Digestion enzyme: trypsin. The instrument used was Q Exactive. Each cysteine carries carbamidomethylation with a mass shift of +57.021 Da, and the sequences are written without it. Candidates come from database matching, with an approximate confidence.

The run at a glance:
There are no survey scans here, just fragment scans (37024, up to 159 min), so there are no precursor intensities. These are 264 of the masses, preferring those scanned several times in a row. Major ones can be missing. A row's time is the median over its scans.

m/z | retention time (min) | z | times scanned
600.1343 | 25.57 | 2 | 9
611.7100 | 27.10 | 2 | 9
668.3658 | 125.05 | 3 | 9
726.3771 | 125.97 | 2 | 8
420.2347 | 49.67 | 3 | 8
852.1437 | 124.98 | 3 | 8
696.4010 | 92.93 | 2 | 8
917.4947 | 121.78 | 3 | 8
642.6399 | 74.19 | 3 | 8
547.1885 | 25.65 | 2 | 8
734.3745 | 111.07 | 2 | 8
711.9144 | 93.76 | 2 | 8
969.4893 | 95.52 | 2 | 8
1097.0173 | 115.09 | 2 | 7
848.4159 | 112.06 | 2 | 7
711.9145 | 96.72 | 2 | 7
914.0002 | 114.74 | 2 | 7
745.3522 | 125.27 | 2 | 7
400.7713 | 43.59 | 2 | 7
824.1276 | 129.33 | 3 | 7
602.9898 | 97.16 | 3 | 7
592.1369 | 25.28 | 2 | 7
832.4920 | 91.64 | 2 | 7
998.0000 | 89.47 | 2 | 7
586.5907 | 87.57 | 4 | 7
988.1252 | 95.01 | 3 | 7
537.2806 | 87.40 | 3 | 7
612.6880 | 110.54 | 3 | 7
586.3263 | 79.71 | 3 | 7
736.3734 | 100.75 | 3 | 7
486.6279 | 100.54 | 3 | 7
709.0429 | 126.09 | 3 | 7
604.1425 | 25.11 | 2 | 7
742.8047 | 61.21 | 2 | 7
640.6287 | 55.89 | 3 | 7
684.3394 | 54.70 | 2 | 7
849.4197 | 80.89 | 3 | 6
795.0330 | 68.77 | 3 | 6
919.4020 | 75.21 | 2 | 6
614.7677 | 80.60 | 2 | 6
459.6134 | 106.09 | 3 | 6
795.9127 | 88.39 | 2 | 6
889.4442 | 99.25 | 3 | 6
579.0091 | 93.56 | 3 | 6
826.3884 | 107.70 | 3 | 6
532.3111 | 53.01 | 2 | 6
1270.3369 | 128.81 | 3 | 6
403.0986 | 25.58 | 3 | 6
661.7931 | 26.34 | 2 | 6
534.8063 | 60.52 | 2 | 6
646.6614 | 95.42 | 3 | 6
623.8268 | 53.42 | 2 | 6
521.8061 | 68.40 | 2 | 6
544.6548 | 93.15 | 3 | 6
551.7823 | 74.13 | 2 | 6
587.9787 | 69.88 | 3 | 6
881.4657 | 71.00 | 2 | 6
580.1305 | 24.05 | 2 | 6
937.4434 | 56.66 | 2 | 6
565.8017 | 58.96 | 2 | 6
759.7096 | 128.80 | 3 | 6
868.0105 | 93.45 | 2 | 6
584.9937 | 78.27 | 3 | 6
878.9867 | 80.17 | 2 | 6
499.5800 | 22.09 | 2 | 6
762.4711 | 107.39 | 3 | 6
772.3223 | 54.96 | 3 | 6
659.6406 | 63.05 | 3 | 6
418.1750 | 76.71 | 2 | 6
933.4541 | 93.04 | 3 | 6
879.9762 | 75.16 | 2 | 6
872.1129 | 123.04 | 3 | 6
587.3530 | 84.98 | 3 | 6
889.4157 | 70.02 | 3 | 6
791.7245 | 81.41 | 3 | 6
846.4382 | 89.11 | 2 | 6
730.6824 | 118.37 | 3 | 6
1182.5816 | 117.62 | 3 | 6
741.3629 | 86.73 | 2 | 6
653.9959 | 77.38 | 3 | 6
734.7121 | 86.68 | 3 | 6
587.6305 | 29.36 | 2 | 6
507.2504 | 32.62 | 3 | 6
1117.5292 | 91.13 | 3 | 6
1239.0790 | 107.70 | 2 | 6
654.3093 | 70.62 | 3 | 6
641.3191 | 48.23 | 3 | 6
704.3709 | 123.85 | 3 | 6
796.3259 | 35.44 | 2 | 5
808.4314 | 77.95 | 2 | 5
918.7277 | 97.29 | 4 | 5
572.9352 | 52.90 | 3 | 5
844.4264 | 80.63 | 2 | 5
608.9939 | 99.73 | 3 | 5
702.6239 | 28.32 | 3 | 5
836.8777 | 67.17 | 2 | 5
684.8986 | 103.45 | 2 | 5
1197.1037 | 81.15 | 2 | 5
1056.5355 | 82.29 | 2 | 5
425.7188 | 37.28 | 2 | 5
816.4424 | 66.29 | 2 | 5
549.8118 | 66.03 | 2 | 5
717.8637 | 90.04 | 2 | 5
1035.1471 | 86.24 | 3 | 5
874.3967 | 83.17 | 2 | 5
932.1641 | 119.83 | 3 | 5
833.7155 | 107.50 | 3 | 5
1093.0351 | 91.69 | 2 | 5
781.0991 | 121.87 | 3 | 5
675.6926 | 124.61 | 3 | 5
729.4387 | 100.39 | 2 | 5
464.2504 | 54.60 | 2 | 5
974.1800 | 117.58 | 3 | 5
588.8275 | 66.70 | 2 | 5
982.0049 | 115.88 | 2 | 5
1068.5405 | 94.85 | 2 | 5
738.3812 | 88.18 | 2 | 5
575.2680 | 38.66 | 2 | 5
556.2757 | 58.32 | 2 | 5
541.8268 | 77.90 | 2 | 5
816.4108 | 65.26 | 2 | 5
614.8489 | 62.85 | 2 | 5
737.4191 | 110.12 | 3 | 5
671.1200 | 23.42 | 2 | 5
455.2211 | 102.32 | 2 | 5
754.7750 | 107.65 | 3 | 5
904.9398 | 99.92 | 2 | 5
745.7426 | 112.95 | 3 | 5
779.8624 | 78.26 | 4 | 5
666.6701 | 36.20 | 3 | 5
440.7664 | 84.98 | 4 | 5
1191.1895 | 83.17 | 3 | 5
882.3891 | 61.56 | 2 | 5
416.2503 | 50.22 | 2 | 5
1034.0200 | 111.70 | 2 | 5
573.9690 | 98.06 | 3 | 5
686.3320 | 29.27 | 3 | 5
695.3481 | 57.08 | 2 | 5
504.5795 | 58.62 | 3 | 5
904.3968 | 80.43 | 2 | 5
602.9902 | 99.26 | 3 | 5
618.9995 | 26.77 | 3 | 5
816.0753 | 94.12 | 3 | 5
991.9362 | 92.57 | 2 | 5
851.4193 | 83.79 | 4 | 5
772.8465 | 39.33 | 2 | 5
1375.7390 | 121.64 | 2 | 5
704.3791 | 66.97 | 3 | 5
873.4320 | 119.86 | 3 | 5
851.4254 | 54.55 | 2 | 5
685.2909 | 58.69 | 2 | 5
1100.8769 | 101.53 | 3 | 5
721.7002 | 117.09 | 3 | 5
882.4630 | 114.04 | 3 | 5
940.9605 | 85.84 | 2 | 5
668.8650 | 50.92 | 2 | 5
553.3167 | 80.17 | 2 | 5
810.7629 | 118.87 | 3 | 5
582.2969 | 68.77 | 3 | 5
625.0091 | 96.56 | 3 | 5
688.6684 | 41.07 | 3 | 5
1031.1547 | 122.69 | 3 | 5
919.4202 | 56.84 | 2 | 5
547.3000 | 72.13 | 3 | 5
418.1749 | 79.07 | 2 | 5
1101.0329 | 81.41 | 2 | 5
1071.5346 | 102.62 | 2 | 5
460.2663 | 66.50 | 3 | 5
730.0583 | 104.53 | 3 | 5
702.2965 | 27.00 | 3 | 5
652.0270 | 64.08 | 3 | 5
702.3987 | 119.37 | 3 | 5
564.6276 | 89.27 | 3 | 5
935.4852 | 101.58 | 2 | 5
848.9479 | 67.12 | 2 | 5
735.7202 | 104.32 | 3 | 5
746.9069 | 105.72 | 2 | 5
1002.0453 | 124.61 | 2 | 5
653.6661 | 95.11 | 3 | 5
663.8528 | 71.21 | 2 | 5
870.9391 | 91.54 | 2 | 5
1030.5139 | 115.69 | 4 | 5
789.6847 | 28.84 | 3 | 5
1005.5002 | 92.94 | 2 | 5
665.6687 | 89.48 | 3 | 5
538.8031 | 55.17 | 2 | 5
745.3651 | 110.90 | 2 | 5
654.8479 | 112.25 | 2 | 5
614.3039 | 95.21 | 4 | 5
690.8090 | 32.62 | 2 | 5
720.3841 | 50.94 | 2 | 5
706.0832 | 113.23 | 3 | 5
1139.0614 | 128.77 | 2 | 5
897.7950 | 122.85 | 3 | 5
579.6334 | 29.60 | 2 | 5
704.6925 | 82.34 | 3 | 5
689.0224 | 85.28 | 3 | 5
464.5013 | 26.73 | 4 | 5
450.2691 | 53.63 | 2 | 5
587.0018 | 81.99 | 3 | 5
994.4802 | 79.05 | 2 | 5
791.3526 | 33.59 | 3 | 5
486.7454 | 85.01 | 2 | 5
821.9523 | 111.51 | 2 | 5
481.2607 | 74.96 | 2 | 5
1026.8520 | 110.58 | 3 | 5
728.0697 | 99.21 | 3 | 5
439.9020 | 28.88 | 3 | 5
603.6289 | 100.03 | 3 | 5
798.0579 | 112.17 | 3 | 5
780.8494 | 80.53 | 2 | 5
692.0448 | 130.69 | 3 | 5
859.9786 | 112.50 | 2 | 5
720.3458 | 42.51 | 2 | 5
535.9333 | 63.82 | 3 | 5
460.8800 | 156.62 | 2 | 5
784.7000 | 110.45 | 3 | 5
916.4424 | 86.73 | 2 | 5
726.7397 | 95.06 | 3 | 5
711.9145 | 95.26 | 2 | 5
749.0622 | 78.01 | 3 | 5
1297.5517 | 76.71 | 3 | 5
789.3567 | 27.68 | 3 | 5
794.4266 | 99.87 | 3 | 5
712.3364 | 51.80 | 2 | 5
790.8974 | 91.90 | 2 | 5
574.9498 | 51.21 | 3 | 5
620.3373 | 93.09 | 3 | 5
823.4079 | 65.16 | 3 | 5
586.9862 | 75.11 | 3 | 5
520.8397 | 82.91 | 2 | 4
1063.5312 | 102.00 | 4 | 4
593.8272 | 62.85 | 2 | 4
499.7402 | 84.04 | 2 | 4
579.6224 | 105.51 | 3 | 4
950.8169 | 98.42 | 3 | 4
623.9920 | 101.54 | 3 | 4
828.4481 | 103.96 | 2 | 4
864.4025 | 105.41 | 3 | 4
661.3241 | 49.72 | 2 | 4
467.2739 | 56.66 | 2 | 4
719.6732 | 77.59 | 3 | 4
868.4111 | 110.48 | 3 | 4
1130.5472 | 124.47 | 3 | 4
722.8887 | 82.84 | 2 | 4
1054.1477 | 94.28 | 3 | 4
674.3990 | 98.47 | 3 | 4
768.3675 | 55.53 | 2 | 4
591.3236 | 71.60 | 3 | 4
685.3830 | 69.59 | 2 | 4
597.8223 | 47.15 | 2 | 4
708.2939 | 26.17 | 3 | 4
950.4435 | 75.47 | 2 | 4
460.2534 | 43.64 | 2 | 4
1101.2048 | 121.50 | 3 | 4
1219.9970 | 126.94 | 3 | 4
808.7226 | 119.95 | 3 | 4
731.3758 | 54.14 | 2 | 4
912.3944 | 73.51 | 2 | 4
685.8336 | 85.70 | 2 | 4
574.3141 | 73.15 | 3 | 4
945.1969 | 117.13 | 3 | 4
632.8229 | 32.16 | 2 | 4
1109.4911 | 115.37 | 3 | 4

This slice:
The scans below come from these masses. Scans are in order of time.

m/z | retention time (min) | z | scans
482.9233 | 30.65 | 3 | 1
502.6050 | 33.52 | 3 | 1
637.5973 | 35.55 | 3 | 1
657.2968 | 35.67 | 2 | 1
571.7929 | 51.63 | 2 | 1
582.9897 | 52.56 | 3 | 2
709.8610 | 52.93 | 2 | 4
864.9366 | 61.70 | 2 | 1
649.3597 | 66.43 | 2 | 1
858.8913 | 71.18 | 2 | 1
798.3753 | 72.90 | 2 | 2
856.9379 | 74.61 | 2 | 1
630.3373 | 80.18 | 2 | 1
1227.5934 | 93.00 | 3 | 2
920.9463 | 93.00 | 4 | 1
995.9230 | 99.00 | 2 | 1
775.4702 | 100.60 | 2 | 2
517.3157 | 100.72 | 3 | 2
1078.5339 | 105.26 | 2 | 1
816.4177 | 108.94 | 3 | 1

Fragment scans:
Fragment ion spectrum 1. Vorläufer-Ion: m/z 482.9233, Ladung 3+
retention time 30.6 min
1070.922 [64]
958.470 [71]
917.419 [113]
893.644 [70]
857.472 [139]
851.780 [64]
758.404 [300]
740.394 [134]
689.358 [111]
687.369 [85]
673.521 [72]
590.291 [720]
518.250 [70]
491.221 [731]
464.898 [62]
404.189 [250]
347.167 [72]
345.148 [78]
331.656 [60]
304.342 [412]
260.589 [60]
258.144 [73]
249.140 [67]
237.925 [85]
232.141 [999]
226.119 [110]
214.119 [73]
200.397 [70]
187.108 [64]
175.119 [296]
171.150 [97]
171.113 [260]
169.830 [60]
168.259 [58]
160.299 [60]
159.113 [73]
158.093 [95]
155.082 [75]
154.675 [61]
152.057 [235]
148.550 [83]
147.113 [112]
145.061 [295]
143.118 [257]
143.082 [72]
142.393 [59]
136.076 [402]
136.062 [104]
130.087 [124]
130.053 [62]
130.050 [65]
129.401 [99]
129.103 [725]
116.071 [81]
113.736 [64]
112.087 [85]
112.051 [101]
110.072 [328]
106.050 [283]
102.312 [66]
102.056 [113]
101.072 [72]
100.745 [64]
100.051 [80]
Suggested sequence: KTSPTATAVVSGDGR
Confidence in the match: high, 99%
Assigned peaks: R-NH3 immonium at 112.087; y1-NH3 at 158.093; y1 at 175.119; y2 at 232.141; b5-H2O^2+ at 249.140; b5^2+ at 258.144; y3 at 347.167; y4 at 404.189; y5 at 491.221; y6 at 590.291; b7 at 687.369; y7 at 689.358; b8-H2O at 740.394; b8 at 758.404; b9 at 857.472

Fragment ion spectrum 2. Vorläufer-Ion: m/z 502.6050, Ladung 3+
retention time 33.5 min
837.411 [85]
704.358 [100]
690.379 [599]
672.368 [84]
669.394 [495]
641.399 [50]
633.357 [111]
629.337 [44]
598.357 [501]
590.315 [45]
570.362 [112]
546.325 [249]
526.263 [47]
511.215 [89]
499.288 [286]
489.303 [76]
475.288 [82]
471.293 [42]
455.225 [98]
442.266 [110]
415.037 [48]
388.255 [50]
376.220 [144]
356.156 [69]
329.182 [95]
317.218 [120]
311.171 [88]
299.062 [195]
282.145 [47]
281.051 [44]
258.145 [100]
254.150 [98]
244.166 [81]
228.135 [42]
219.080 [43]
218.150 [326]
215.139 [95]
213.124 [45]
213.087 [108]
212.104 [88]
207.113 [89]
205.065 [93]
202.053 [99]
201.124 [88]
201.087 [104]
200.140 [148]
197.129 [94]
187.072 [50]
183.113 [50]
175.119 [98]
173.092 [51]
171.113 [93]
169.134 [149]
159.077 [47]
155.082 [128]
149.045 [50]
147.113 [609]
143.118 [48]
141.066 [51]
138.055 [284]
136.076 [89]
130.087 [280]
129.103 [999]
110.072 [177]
Suggested sequence: KAEIGVAM[Oxidation]GSGTAVAK
Confidence in the match: high, 99%
Assigned peaks: y1-H2O at 129.103; y1-NH3 at 130.087; int. GT-H2O at 141.066; int. IG-CO at 143.118; y1 at 147.113; int. TA-H2O at 155.082; int. GT at 159.077; int. IG at 171.113; int. TA at 173.092; b2-NH3 at 183.113; b2 at 200.140; int. AE at 201.087; y2-NH3 at 201.124; int. M[Oxidation]G at 205.065; b4-NH3^2+ at 213.124; y2 at 218.150; int. AM[Oxidation] at 219.080; int. GVA at 228.135; b3-H2O at 311.171; y3 at 317.218; b3 at 329.182; y4 at 388.255; b4 at 442.266; y5-H2O at 471.293; y5 at 489.303; b5 at 499.288; y6 at 546.325; a6 at 570.362; b6 at 598.357; y7 at 633.357; a7 at 641.399; b7 at 669.394; y8-H2O at 672.368; y8 at 690.379; y9 at 837.411

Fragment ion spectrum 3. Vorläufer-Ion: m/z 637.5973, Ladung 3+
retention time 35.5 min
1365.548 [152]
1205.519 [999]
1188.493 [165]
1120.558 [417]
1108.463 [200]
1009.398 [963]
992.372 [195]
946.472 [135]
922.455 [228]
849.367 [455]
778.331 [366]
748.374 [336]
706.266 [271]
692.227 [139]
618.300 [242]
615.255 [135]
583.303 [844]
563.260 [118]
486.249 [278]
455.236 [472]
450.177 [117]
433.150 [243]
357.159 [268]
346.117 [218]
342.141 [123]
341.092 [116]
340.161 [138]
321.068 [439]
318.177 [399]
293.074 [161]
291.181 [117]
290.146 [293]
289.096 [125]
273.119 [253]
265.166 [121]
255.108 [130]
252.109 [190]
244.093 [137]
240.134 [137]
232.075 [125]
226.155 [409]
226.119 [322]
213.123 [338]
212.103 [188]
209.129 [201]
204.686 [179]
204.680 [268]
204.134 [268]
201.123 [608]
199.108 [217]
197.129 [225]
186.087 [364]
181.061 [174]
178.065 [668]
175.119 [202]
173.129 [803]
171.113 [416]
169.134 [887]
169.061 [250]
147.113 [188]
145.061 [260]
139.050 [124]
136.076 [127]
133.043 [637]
Suggested sequence: ISGQCCPVCACYHNGK
Confidence in the match: high, 99%
Assigned peaks: C(cam) immonium at 133.043; Y immonium at 136.076; y1 at 147.113; a2 at 173.129; b2 at 201.123; y2 at 204.134; b3-H2O at 240.134; int. SGQ-H2O at 255.108; int. SGQ at 273.119; y3 at 318.177; int. GQC at 346.117; int. CPV at 357.159; int. SGQC at 433.150; y4 at 455.236; y5 at 618.300; b6 at 706.266; y6 at 778.331; y7 at 849.367; y8-NH3 at 992.372; y8 at 1009.398; y9 at 1108.463; y10-NH3 at 1188.493; y10 at 1205.519; y11 at 1365.548

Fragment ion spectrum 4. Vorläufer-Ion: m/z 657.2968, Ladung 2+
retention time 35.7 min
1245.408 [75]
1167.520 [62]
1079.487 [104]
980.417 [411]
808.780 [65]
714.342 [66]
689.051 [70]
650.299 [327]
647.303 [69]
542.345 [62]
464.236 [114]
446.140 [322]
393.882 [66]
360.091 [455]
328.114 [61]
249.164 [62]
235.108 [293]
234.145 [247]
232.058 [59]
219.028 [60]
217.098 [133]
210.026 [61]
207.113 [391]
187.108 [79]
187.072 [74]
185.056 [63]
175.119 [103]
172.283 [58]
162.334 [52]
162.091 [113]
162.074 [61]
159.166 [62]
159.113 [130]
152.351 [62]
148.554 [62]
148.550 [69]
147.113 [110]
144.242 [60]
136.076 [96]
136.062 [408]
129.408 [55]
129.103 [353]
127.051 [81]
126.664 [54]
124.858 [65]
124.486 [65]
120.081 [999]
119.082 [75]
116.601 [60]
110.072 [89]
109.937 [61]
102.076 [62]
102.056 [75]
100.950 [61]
Suggested sequence: FSVSNEGETESK
Confidence in the match: fairly high, 95%
Assigned peaks: E immonium at 102.056; F immonium at 120.081; y1-H2O at 129.103; y1 at 147.113; int. SV-CO at 159.113; int. EG at 187.072; int. SV at 187.108; a2 at 207.113; b2-H2O at 217.098; y2 at 234.145; b2 at 235.108; y4 at 464.236; y6 at 650.299; y9 at 980.417; y10 at 1079.487

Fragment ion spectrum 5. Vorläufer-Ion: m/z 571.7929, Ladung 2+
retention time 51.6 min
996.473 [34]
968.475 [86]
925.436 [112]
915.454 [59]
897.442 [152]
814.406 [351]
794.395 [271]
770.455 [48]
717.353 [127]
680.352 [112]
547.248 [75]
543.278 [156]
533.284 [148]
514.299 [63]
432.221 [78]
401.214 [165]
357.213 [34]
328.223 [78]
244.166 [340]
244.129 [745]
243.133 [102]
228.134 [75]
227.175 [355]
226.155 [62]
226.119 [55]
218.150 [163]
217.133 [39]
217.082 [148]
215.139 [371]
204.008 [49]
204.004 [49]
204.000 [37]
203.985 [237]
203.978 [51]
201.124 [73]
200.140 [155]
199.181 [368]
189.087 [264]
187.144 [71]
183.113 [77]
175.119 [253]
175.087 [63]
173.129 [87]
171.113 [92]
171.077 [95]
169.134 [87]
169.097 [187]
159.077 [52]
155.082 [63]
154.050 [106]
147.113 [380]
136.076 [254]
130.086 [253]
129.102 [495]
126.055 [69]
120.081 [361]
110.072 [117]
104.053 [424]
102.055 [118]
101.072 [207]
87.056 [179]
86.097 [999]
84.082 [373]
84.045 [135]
Suggested sequence: RYNVFNMAK
Confidence in the match: high, 98%
Assigned peaks: K-NH3 immonium at 84.082; N immonium at 87.056; M immonium at 104.053; F immonium at 120.081; y1-H2O at 129.102; y1-NH3 at 130.086; Y immonium at 136.076; y1 at 147.113; y2-H2O at 200.140; y2-NH3 at 201.124; y2 at 218.150; b4 at 533.284; b5 at 680.352; b6 at 794.395; a7 at 897.442; b7 at 925.436; a8 at 968.475; b8 at 996.473

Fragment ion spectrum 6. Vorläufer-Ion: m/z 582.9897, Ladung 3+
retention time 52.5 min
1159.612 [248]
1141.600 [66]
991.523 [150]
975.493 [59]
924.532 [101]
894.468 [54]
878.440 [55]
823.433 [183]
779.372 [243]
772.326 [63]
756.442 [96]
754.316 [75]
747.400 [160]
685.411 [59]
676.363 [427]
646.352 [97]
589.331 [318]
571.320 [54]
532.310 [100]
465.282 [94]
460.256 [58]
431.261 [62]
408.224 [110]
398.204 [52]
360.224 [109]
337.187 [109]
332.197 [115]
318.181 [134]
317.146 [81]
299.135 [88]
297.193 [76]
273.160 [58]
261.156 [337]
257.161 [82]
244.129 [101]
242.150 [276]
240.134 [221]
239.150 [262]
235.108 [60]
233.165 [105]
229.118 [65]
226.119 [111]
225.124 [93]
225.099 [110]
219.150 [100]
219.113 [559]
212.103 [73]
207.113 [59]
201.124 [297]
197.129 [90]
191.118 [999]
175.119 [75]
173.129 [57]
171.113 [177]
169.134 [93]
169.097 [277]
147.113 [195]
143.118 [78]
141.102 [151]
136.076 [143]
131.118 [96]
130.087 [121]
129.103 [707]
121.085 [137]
Suggested sequence: AFIQKPAPAFSGTAVNK
Confidence in the match: high, 99%
Assigned peaks: y1-H2O at 129.103; y1-NH3 at 130.087; int. PA-CO at 141.102; int. AV-CO at 143.118; y1 at 147.113; int. PA at 169.097; int. AV at 171.113; a2 at 191.118; int. FS-CO at 207.113; b2 at 219.113; int. FS at 235.108; int. APA at 240.134; int. IQ at 242.150; y2-NH3 at 244.129; int. QK at 257.161; y2 at 261.156; int. KPA at 297.193; int. SGTA at 317.146; b3 at 332.197; int. PAPA at 337.187; y3 at 360.224; y4 at 431.261; b4 at 460.256; y5 at 532.310; b5-NH3 at 571.320; y6 at 589.331; y7 at 676.363; b7 at 756.442; y8 at 823.433; y9 at 894.468; b9 at 924.532; y10 at 991.523; b11-NH3 at 1141.600; y12 at 1159.612

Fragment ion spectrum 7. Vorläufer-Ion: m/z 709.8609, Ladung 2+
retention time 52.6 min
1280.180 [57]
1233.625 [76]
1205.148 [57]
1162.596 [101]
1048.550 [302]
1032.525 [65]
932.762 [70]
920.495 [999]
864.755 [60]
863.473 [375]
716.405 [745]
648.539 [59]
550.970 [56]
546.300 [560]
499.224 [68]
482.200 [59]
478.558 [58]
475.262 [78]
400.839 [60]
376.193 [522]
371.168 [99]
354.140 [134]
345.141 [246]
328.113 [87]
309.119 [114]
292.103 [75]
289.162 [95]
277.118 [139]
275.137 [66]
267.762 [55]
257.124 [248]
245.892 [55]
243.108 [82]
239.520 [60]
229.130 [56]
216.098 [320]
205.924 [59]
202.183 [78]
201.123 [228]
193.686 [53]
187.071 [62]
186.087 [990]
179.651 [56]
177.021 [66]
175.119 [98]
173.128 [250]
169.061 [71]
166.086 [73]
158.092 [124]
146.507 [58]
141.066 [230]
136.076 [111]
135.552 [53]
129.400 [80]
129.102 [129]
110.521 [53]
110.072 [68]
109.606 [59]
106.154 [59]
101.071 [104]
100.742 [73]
Suggested sequence: ANANQGFGIAVSGGR
Confidence in the match: high, 99%
Assigned peaks: Q immonium at 101.071; a2 at 158.092; b2-NH3 at 169.061; y1 at 175.119; b2 at 186.087; a3 at 229.130; int. NQ at 243.108; b3 at 257.124; y3 at 289.162; b4-NH3 at 354.140; b4 at 371.168; y4 at 376.193; y5 at 475.262; b5-NH3 at 482.200; b5 at 499.224; y6 at 546.300; y8 at 716.405; y9 at 863.473; y10 at 920.495; y11 at 1048.550; y12 at 1162.596; y13 at 1233.625

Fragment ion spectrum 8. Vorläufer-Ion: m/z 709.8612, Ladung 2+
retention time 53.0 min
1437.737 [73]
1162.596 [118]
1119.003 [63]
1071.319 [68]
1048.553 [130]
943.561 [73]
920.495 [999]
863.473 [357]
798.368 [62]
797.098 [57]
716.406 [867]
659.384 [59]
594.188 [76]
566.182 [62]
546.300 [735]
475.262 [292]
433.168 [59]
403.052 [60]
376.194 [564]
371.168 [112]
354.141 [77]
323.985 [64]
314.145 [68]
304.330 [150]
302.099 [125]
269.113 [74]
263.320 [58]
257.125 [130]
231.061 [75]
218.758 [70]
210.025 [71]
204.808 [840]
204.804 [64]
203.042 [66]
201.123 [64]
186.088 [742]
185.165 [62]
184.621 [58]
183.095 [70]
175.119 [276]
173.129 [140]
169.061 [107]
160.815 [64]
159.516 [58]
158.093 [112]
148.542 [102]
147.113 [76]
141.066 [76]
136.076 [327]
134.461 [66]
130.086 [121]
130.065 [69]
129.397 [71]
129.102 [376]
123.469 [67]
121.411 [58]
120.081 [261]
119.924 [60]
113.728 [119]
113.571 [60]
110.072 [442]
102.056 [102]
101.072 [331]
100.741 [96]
The same precursor as scan 7 and at about the same time. Recurring here: that scan's y4, y5, y6, y8, y9, y10, y11 and y12.
Suggested sequence: ANANQGFGIAVSGGR
Confidence in the match: high, 99%
Assigned peaks: Q immonium at 101.072; F immonium at 120.081; a2 at 158.093; b2-NH3 at 169.061; y1 at 175.119; b2 at 186.088; b3 at 257.125; int. ANQ at 314.145; b4-NH3 at 354.141; b4 at 371.168; y4 at 376.194; y5 at 475.262; y6 at 546.300; y7 at 659.384; y8 at 716.406; y9 at 863.473; y10 at 920.495; y11 at 1048.553; y12 at 1162.596

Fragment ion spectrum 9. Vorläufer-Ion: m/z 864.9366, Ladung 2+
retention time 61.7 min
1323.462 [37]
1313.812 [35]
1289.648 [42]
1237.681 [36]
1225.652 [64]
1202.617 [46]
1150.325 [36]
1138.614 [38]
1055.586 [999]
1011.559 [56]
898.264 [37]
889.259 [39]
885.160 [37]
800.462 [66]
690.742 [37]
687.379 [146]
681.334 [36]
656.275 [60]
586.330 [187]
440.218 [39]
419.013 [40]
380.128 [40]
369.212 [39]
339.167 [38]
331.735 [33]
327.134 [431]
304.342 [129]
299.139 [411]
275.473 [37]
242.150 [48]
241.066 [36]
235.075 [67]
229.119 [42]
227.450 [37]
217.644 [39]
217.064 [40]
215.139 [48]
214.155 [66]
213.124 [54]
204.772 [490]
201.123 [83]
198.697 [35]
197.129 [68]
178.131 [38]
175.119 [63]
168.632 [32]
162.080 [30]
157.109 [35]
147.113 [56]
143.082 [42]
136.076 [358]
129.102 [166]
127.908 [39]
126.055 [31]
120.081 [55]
Suggested sequence: YYLSM[Oxidation]PGTITPQSVR
Confidence in the match: high, 99%
Assigned peaks: Y immonium at 136.076; y1-H2O at 157.109; y1 at 175.119; int. TI-H2O at 197.129; int. LS at 201.123; int. TI at 215.139; int. SM[Oxidation]-H2O at 217.064; int. SM[Oxidation] at 235.075; a2 at 299.139; b2 at 327.134; int. PGTI at 369.212; b3 at 440.218; y5 at 586.330; b5-H2O at 656.275; y6 at 687.379; y7 at 800.462; y10 at 1055.586; y11-CH4SO at 1138.614; y11 at 1202.617; y12-CH4SO at 1225.652; y12 at 1289.648

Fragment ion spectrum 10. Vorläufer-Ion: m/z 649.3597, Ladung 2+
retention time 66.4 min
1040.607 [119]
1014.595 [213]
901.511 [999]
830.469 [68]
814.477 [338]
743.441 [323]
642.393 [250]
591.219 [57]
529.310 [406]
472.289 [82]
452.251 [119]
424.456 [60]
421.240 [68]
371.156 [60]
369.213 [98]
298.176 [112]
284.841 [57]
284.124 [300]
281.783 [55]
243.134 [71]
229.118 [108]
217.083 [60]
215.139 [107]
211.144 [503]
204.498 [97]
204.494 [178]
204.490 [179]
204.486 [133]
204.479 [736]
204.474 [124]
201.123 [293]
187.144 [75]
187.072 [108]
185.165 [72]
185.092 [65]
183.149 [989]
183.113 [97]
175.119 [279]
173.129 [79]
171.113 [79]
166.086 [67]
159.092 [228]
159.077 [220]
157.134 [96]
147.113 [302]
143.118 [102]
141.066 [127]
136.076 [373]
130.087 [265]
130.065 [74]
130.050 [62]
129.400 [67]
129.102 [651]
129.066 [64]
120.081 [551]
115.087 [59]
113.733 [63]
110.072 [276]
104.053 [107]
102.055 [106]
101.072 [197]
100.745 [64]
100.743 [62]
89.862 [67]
Suggested sequence: ADPLSATIGSPIR
Confidence in the match: high, 99%
Assigned peaks: a2 at 159.077; y1 at 175.119; b2 at 187.072; b3 at 284.124; int. PLS at 298.176; int. PLSA at 369.213; y4 at 472.289; y5 at 529.310; y6 at 642.393; y7 at 743.441; y8 at 814.477; y9 at 901.511; y10 at 1014.595

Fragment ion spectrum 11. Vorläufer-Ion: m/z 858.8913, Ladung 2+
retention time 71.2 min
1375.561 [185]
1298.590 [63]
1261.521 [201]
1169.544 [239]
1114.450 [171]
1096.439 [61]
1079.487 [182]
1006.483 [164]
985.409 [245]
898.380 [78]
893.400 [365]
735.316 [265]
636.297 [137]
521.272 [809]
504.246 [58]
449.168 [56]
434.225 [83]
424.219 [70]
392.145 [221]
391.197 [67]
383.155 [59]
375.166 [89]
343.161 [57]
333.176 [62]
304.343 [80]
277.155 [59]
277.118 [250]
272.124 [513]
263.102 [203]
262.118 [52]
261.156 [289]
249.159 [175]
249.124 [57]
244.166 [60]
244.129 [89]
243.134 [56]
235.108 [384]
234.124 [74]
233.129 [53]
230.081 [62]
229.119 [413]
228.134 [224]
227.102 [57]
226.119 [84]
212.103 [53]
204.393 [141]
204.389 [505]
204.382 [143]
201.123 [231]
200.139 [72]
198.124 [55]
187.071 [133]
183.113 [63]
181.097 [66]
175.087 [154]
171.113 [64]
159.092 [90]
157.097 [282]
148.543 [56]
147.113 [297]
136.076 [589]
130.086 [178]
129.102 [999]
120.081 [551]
Suggested sequence: GVDFEYIEQDPYNK
Confidence in the match: high, 99%
Assigned peaks: F immonium at 120.081; a2 at 129.102; y1-NH3 at 130.086; Y immonium at 136.076; y1 at 147.113; b2 at 157.097; int. DF-CO at 235.108; int. IE at 243.134; a3 at 244.129; int. FE-CO at 249.124; int. YI-CO at 249.159; y2 at 261.156; int. DF at 263.102; b3 at 272.124; int. FE at 277.118; int. YI at 277.155; int. PYN at 375.166; int. DFE at 392.145; y3 at 424.219; y4-NH3 at 504.246; y4 at 521.272; y5 at 636.297; y7 at 893.400; y8 at 1006.483; y9 at 1169.544; y10 at 1298.590

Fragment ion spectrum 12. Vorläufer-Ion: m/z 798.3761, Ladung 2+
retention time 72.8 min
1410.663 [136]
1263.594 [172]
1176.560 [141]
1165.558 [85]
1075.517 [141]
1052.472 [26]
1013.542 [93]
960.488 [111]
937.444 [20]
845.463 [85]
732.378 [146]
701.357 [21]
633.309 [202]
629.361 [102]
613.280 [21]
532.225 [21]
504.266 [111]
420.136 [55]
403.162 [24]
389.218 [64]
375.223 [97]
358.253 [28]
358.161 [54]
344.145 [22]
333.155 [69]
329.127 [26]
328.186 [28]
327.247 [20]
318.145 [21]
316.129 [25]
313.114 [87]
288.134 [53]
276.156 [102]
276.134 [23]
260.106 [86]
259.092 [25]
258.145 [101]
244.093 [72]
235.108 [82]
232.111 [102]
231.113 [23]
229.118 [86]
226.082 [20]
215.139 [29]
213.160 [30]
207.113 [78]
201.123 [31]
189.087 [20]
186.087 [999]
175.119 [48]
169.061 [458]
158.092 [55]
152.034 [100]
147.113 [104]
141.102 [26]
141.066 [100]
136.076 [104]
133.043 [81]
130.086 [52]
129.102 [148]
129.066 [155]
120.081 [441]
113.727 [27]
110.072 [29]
Suggested sequence: GQFSTDDLVEEVEK
Confidence in the match: high, 99%
Assigned peaks: F immonium at 120.081; y1-H2O at 129.102; y1-NH3 at 130.086; y1 at 147.113; a2 at 158.092; b2-NH3 at 169.061; b2 at 186.087; int. ST at 189.087; int. DL-CO at 201.123; int. FS-CO at 207.113; int. LV at 213.160; int. DL at 229.118; int. FS at 235.108; y2-H2O at 258.145; int. EE at 259.092; int. QF at 276.134; y2 at 276.156; b3-NH3 at 316.129; int. DLV at 328.186; b3 at 333.155; int. DDL at 344.145; int. VEE at 358.161; y3 at 375.223; b4-NH3 at 403.162; y4 at 504.266; y5 at 633.309; y6 at 732.378; y7 at 845.463; y8 at 960.488; y9 at 1075.517; y10 at 1176.560; y11 at 1263.594; y12 at 1410.663

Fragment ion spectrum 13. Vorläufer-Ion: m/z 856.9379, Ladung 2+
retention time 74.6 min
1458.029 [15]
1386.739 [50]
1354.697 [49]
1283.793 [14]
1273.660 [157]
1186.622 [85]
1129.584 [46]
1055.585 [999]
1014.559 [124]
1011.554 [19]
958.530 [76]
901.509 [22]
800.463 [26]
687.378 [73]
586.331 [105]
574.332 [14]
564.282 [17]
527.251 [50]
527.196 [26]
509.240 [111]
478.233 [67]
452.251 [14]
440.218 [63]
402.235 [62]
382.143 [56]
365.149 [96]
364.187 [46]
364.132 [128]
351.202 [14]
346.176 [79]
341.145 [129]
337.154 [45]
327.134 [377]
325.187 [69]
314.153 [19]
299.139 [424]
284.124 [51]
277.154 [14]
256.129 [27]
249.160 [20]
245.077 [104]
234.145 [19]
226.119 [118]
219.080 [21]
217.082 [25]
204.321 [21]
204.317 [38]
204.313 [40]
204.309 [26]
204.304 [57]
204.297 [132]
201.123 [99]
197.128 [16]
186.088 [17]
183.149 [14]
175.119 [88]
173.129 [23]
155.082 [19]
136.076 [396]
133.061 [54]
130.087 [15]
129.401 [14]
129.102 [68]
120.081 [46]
Against scan 9, this peptide measures about 16.00 Da lighter. The peaks in common include scan 9's b2, b3, y1, y5, y6, y7 and y10. Shifted by that mass: scan 9's y11 to 1186.622, y12 to 1273.660.
Suggested sequence: YYLSMPGTITPQSVR
Confidence in the match: high, 99%
Assigned peaks: Y immonium at 136.076; int. PG at 155.082; int. LS-CO at 173.129; y1 at 175.119; int. LS at 201.123; int. SM at 219.080; int. PQ at 226.119; int. YL-CO at 249.160; int. PGT at 256.129; int. YL at 277.154; a2 at 299.139; b2 at 327.134; int. YLS-H2O at 346.176; int. YLS at 364.187; b3 at 440.218; b4-H2O at 509.240; b4 at 527.251; y5 at 586.331; y6 at 687.378; y7 at 800.463; y8 at 901.509; y9 at 958.530; y10 at 1055.585; y11 at 1186.622; y12 at 1273.660; y13 at 1386.739

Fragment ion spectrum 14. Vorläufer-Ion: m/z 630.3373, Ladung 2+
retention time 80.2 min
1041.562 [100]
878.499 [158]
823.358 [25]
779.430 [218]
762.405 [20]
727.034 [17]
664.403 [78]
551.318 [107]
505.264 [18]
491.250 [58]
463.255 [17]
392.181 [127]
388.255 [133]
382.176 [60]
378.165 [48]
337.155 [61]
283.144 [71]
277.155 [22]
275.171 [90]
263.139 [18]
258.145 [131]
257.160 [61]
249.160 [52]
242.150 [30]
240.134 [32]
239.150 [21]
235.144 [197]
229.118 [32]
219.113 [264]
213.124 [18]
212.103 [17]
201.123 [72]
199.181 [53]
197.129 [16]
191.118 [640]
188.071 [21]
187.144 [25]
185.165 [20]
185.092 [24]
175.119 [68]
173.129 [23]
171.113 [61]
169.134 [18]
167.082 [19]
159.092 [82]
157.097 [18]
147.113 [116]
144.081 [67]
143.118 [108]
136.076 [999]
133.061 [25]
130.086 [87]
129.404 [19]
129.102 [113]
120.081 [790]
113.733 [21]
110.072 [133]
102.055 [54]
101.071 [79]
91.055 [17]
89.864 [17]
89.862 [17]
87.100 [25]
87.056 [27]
Suggested sequence: AFYVDLYLQK
Confidence in the match: high, 99%
Assigned peaks: Q immonium at 101.071; F immonium at 120.081; y1-H2O at 129.102; y1-NH3 at 130.086; Y immonium at 136.076; y1 at 147.113; a2 at 191.118; int. DL-CO at 201.123; b2 at 219.113; int. DL at 229.118; int. YV-CO at 235.144; int. LQ at 242.150; int. LY-CO at 249.160; y2-H2O at 257.160; y2-NH3 at 258.145; int. YV at 263.139; y2 at 275.171; int. LY at 277.155; int. YVD at 378.165; b3 at 382.176; y3 at 388.255; int. DLY at 392.181; int. YVDL at 491.250; int. DLYL at 505.264; y4 at 551.318; y5 at 664.403; y6-NH3 at 762.405; y6 at 779.430; y7 at 878.499; y8 at 1041.562

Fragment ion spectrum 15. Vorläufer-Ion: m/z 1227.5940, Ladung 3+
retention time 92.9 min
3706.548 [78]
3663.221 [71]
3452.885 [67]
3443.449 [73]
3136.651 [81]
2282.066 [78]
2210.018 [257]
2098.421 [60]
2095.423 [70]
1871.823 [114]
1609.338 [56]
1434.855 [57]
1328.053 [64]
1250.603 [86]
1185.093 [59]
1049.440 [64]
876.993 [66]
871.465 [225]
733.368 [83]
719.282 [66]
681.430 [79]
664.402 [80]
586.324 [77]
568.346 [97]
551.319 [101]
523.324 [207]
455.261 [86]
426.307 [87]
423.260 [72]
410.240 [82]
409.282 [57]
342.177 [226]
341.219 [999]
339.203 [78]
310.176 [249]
Suggested sequence: ILNINLGQEEEFAPLQGQCFEYTDREYLYK
Confidence in the match: fairly high, 90%
Assigned peaks: y2 at 310.176; int. PLQ at 339.203; b3 at 341.219; int. NIN at 342.177; int. APLQ at 410.240; y3 at 423.260; int. LNIN at 455.261; b5-NH3 at 551.319; b5 at 568.346; y4 at 586.324; b6-NH3 at 664.402; b6 at 681.430; y6 at 871.465; y9 at 1250.603; y14 at 1871.823; y17 at 2210.018

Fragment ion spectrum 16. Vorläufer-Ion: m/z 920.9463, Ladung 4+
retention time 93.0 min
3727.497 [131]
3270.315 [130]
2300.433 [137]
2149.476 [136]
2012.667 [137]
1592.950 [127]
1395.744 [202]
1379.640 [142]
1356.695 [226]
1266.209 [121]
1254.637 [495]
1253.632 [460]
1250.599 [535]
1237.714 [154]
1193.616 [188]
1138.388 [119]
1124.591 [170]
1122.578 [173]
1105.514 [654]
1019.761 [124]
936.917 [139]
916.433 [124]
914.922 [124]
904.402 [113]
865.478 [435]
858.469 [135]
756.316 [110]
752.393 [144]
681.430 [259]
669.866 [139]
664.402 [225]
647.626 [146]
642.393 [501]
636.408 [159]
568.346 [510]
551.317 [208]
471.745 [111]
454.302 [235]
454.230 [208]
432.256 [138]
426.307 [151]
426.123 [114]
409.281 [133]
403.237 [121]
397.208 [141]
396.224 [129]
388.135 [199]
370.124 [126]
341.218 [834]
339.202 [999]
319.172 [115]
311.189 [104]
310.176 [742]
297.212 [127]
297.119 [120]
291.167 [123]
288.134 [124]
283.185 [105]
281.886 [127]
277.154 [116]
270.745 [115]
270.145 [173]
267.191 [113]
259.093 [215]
Same neutral mass as scan 15, in a different charge state and at about the same time. The peaks in common include scan 15's b3, b5, b6, y2 and y9.
Suggested sequence: ILNINLGQEEEFAPLQGQCFEYTDREYLYK
Confidence in the match: fairly high, 90%
Assigned peaks: y2 at 310.176; int. PLQ at 339.202; b3 at 341.218; int. EEE-H2O at 370.124; int. EEE at 388.135; int. PLQG at 396.224; a4 at 426.307; b4 at 454.302; b5-NH3 at 551.317; b5 at 568.346; b6-NH3 at 664.402; b6 at 681.430; p-H2O^4+ at 916.433; y17^2+ at 1105.514; b10 at 1124.591; y9 at 1250.599; b11 at 1253.632; b11 iso1 at 1254.637; y10 at 1379.640

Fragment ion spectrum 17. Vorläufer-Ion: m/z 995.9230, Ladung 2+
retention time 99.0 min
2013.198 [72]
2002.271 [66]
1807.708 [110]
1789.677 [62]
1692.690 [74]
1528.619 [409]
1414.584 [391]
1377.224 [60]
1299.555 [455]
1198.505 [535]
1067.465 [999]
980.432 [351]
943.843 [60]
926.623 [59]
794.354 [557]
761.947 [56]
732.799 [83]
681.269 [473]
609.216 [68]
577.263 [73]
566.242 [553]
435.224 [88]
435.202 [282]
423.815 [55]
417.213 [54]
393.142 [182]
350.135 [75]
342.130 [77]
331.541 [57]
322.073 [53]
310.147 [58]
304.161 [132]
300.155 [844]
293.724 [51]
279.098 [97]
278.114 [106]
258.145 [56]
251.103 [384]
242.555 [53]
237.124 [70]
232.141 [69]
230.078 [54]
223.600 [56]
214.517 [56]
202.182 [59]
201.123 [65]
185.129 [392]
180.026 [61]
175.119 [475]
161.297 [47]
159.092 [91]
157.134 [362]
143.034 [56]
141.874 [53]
Suggested sequence: IADYNDTMSWLDMMER
Confidence in the match: high, 99%
Assigned peaks: a2 at 157.134; W immonium at 159.092; y1 at 175.119; b2 at 185.129; int. ND at 230.078; int. DY-CO at 251.103; int. YN at 278.114; int. DY at 279.098; b3 at 300.155; y2 at 304.161; int. ADY at 350.135; int. DYN at 393.142; y3 at 435.202; y4 at 566.242; b5 at 577.263; y5 at 681.269; y6 at 794.354; y7 at 980.432; y8 at 1067.465; y9 at 1198.505; y10 at 1299.555; y11 at 1414.584; y12 at 1528.619; y14-NH3 at 1789.677

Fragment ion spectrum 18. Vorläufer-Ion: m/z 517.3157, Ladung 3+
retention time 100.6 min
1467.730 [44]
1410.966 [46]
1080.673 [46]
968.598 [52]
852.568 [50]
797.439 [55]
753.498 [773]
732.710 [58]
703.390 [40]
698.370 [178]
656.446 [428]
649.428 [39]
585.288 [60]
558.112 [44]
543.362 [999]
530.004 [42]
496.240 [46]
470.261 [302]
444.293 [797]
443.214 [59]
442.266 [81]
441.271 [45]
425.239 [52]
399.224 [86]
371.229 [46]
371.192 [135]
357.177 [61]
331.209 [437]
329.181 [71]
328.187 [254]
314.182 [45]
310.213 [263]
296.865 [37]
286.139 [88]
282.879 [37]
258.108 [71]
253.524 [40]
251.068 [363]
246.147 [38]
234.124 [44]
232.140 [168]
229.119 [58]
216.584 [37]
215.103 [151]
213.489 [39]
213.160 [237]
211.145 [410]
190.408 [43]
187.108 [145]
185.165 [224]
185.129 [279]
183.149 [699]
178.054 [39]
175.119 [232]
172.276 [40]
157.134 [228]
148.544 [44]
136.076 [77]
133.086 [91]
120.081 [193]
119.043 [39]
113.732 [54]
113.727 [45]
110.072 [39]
Suggested sequence: LAADVLDVPLVIVGR
Confidence in the match: high, 99%
Assigned peaks: a2 at 157.134; y1 at 175.119; int. PL-CO at 183.149; b2 at 185.129; int. VL-CO at 185.165; int. DV-CO at 187.108; int. PL at 211.145; int. VL at 213.160; int. DV at 215.103; int. LD at 229.119; y2 at 232.140; int. AAD at 258.108; int. ADV at 286.139; int. VPL at 310.213; y3-NH3 at 314.182; int. DVL at 328.187; y3 at 331.209; int. AADV at 357.177; b4 at 371.192; int. ADVL at 399.224; int. LDVP at 425.239; a5 at 442.266; int. DVLD at 443.214; y4 at 444.293; b5 at 470.261; y5 at 543.362; y6 at 656.446; b7 at 698.370; y7 at 753.498; b8 at 797.439; y8 at 852.568; y10 at 1080.673

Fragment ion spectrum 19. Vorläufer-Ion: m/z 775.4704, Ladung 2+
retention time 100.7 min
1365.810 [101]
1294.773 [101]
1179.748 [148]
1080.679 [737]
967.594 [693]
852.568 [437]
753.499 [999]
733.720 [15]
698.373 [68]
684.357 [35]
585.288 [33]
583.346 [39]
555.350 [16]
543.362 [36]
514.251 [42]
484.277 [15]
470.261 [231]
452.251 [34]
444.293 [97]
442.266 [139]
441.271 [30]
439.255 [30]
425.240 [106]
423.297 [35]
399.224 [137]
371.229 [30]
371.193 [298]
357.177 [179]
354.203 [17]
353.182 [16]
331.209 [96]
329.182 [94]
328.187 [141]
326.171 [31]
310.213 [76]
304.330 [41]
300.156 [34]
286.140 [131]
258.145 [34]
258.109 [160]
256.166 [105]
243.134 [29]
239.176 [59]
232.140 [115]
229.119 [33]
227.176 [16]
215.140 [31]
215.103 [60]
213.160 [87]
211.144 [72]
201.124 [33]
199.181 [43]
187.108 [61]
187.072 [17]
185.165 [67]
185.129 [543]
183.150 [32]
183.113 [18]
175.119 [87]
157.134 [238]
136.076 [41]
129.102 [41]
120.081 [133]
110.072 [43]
The same neutral mass as scan 18, at another charge and at about the same time. Recurring here: scan 18's y1, y2, y3, y4, y5, y7, y8 and y10.
Suggested sequence: LAADVLDVPLVIVGR
Confidence in the match: high, 99%
Assigned peaks: a2 at 157.134; y1 at 175.119; int. PL-CO at 183.150; b2 at 185.129; int. VL-CO at 185.165; int. AD at 187.072; int. DV-CO at 187.108; int. LD-CO at 201.124; int. PL at 211.144; int. VL at 213.160; int. DV at 215.103; int. LD at 229.119; y2 at 232.140; b3 at 256.166; int. AAD at 258.109; int. ADV at 286.140; int. VPL at 310.213; int. DVL at 328.187; y3 at 331.209; b4-H2O at 353.182; int. AADV at 357.177; b4 at 371.193; int. ADVL at 399.224; int. PLVI at 423.297; int. LDVP at 425.240; a5 at 442.266; y4 at 444.293; b5-H2O at 452.251; b5 at 470.261; y5 at 543.362; a6 at 555.350; b6 at 583.346; b7 at 698.373; y7 at 753.499; y8 at 852.568; y9 at 967.594; y10 at 1080.679; y11 at 1179.748; y12 at 1294.773; y13 at 1365.810

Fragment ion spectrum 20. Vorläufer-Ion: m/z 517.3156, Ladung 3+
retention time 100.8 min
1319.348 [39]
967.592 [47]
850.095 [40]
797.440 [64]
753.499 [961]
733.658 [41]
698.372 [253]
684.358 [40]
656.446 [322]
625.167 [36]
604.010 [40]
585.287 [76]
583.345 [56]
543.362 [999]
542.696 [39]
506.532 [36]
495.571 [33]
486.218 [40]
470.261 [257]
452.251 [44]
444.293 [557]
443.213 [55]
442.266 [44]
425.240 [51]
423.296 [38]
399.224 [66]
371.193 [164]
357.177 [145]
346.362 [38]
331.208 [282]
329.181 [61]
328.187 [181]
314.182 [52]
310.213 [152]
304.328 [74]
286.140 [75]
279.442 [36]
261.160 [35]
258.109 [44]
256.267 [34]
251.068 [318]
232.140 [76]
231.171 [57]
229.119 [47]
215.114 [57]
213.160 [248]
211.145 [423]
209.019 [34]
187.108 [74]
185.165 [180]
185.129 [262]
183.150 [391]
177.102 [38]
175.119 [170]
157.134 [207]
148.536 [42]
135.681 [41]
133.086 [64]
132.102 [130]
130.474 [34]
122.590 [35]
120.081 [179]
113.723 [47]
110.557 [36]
Same precursor as scan 18 and at about the same time. Shared peaks include scan 18's b8, y1, y2, y3, y4, y5, y6 and y7.
Suggested sequence: LAADVLDVPLVIVGR
Confidence in the match: high, 99%
Assigned peaks: a2 at 157.134; y1 at 175.119; int. PL-CO at 183.150; b2 at 185.129; int. VL-CO at 185.165; int. PL at 211.145; int. VL at 213.160; y2-NH3 at 215.114; int. LD at 229.119; y2 at 232.140; int. AAD at 258.109; int. ADV at 286.140; int. VPL at 310.213; y3-NH3 at 314.182; int. DVL at 328.187; y3 at 331.208; int. AADV at 357.177; b4 at 371.193; int. ADVL at 399.224; int. PLVI at 423.296; int. LDVP at 425.240; a5 at 442.266; int. DVLD at 443.213; y4 at 444.293; b5-H2O at 452.251; b5 at 470.261; y5 at 543.362; b6 at 583.345; y6 at 656.446; b7 at 698.372; y7 at 753.499; b8 at 797.440; y9 at 967.592

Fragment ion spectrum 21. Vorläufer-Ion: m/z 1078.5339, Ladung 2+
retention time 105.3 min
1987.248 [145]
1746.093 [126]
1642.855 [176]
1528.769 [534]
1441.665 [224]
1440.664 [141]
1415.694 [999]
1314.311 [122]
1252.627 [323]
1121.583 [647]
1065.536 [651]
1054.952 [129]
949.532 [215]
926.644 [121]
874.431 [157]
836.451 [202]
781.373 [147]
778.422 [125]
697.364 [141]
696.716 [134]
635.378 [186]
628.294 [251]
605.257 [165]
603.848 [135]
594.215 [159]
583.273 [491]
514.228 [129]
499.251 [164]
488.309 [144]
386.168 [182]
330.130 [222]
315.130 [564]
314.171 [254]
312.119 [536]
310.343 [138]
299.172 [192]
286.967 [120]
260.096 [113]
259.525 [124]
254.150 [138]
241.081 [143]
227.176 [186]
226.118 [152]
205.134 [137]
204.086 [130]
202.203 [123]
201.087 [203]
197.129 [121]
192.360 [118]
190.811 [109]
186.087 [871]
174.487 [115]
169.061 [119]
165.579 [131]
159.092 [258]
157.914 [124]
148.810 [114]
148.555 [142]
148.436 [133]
Suggested sequence: GQEAELIYMGDLSNFDLLK
Confidence in the match: high, 98%
Assigned peaks: b2-NH3 at 169.061; b2 at 186.087; int. EAE-H2O at 312.119; int. AEL at 314.171; b3 at 315.130; int. EAE at 330.130; b4 at 386.168; y4 at 488.309; b6 at 628.294; y5 at 635.378; y7 at 836.451; y8 at 949.532; y10 at 1121.583; y11 at 1252.627; y12 at 1415.694; y13 at 1528.769

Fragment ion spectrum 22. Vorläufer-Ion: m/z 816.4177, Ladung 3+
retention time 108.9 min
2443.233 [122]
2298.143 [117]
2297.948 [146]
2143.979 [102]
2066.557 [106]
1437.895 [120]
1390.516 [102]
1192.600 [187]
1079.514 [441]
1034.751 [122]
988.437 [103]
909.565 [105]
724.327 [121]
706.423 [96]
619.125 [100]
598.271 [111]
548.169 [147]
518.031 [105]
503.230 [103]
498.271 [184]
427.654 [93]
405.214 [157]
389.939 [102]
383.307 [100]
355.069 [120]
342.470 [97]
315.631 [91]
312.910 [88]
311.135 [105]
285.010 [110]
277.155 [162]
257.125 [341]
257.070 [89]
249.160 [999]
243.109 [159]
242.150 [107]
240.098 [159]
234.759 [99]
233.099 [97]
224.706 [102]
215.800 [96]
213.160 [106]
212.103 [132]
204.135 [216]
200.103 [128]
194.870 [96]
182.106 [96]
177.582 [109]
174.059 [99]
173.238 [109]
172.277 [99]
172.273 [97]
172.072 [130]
Suggested sequence: YLQQAGNVGPNLLSHLEDFFGK
Confidence in the match: fairly high, 90%
Assigned peaks: y2 at 204.135; int. AGN at 243.109; a2 at 249.160; int. QAG at 257.125; b2 at 277.155; b3 at 405.214; y4 at 498.271; y6-H2O at 724.327; y9 at 1079.514; y10 at 1192.600

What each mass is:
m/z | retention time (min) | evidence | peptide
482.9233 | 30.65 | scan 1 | KTSPTATAVVSGDGR
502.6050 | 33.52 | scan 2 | KAEIGVAM[Oxidation]GSGTAVAK
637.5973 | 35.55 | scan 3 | ISGQCCPVCACYHNGK
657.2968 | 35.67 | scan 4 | FSVSNEGETESK
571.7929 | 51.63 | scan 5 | RYNVFNMAK
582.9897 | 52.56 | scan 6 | AFIQKPAPAFSGTAVNK
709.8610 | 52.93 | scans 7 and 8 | ANANQGFGIAVSGGR
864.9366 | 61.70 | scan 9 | YYLSM[Oxidation]PGTITPQSVR
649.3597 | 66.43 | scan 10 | ADPLSATIGSPIR
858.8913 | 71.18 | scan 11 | GVDFEYIEQDPYNK
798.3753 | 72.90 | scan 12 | GQFSTDDLVEEVEK
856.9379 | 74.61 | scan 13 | YYLSMPGTITPQSVR
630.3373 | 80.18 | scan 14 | AFYVDLYLQK
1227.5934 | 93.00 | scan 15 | ILNINLGQEEEFAPLQGQCFEYTDREYLYK
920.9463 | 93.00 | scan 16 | ILNINLGQEEEFAPLQGQCFEYTDREYLYK
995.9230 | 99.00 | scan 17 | IADYNDTMSWLDMMER
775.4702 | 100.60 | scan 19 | LAADVLDVPLVIVGR
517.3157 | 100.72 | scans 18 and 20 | LAADVLDVPLVIVGR
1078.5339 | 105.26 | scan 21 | GQEAELIYMGDLSNFDLLK
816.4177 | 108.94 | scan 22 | YLQQAGNVGPNLLSHLEDFFGK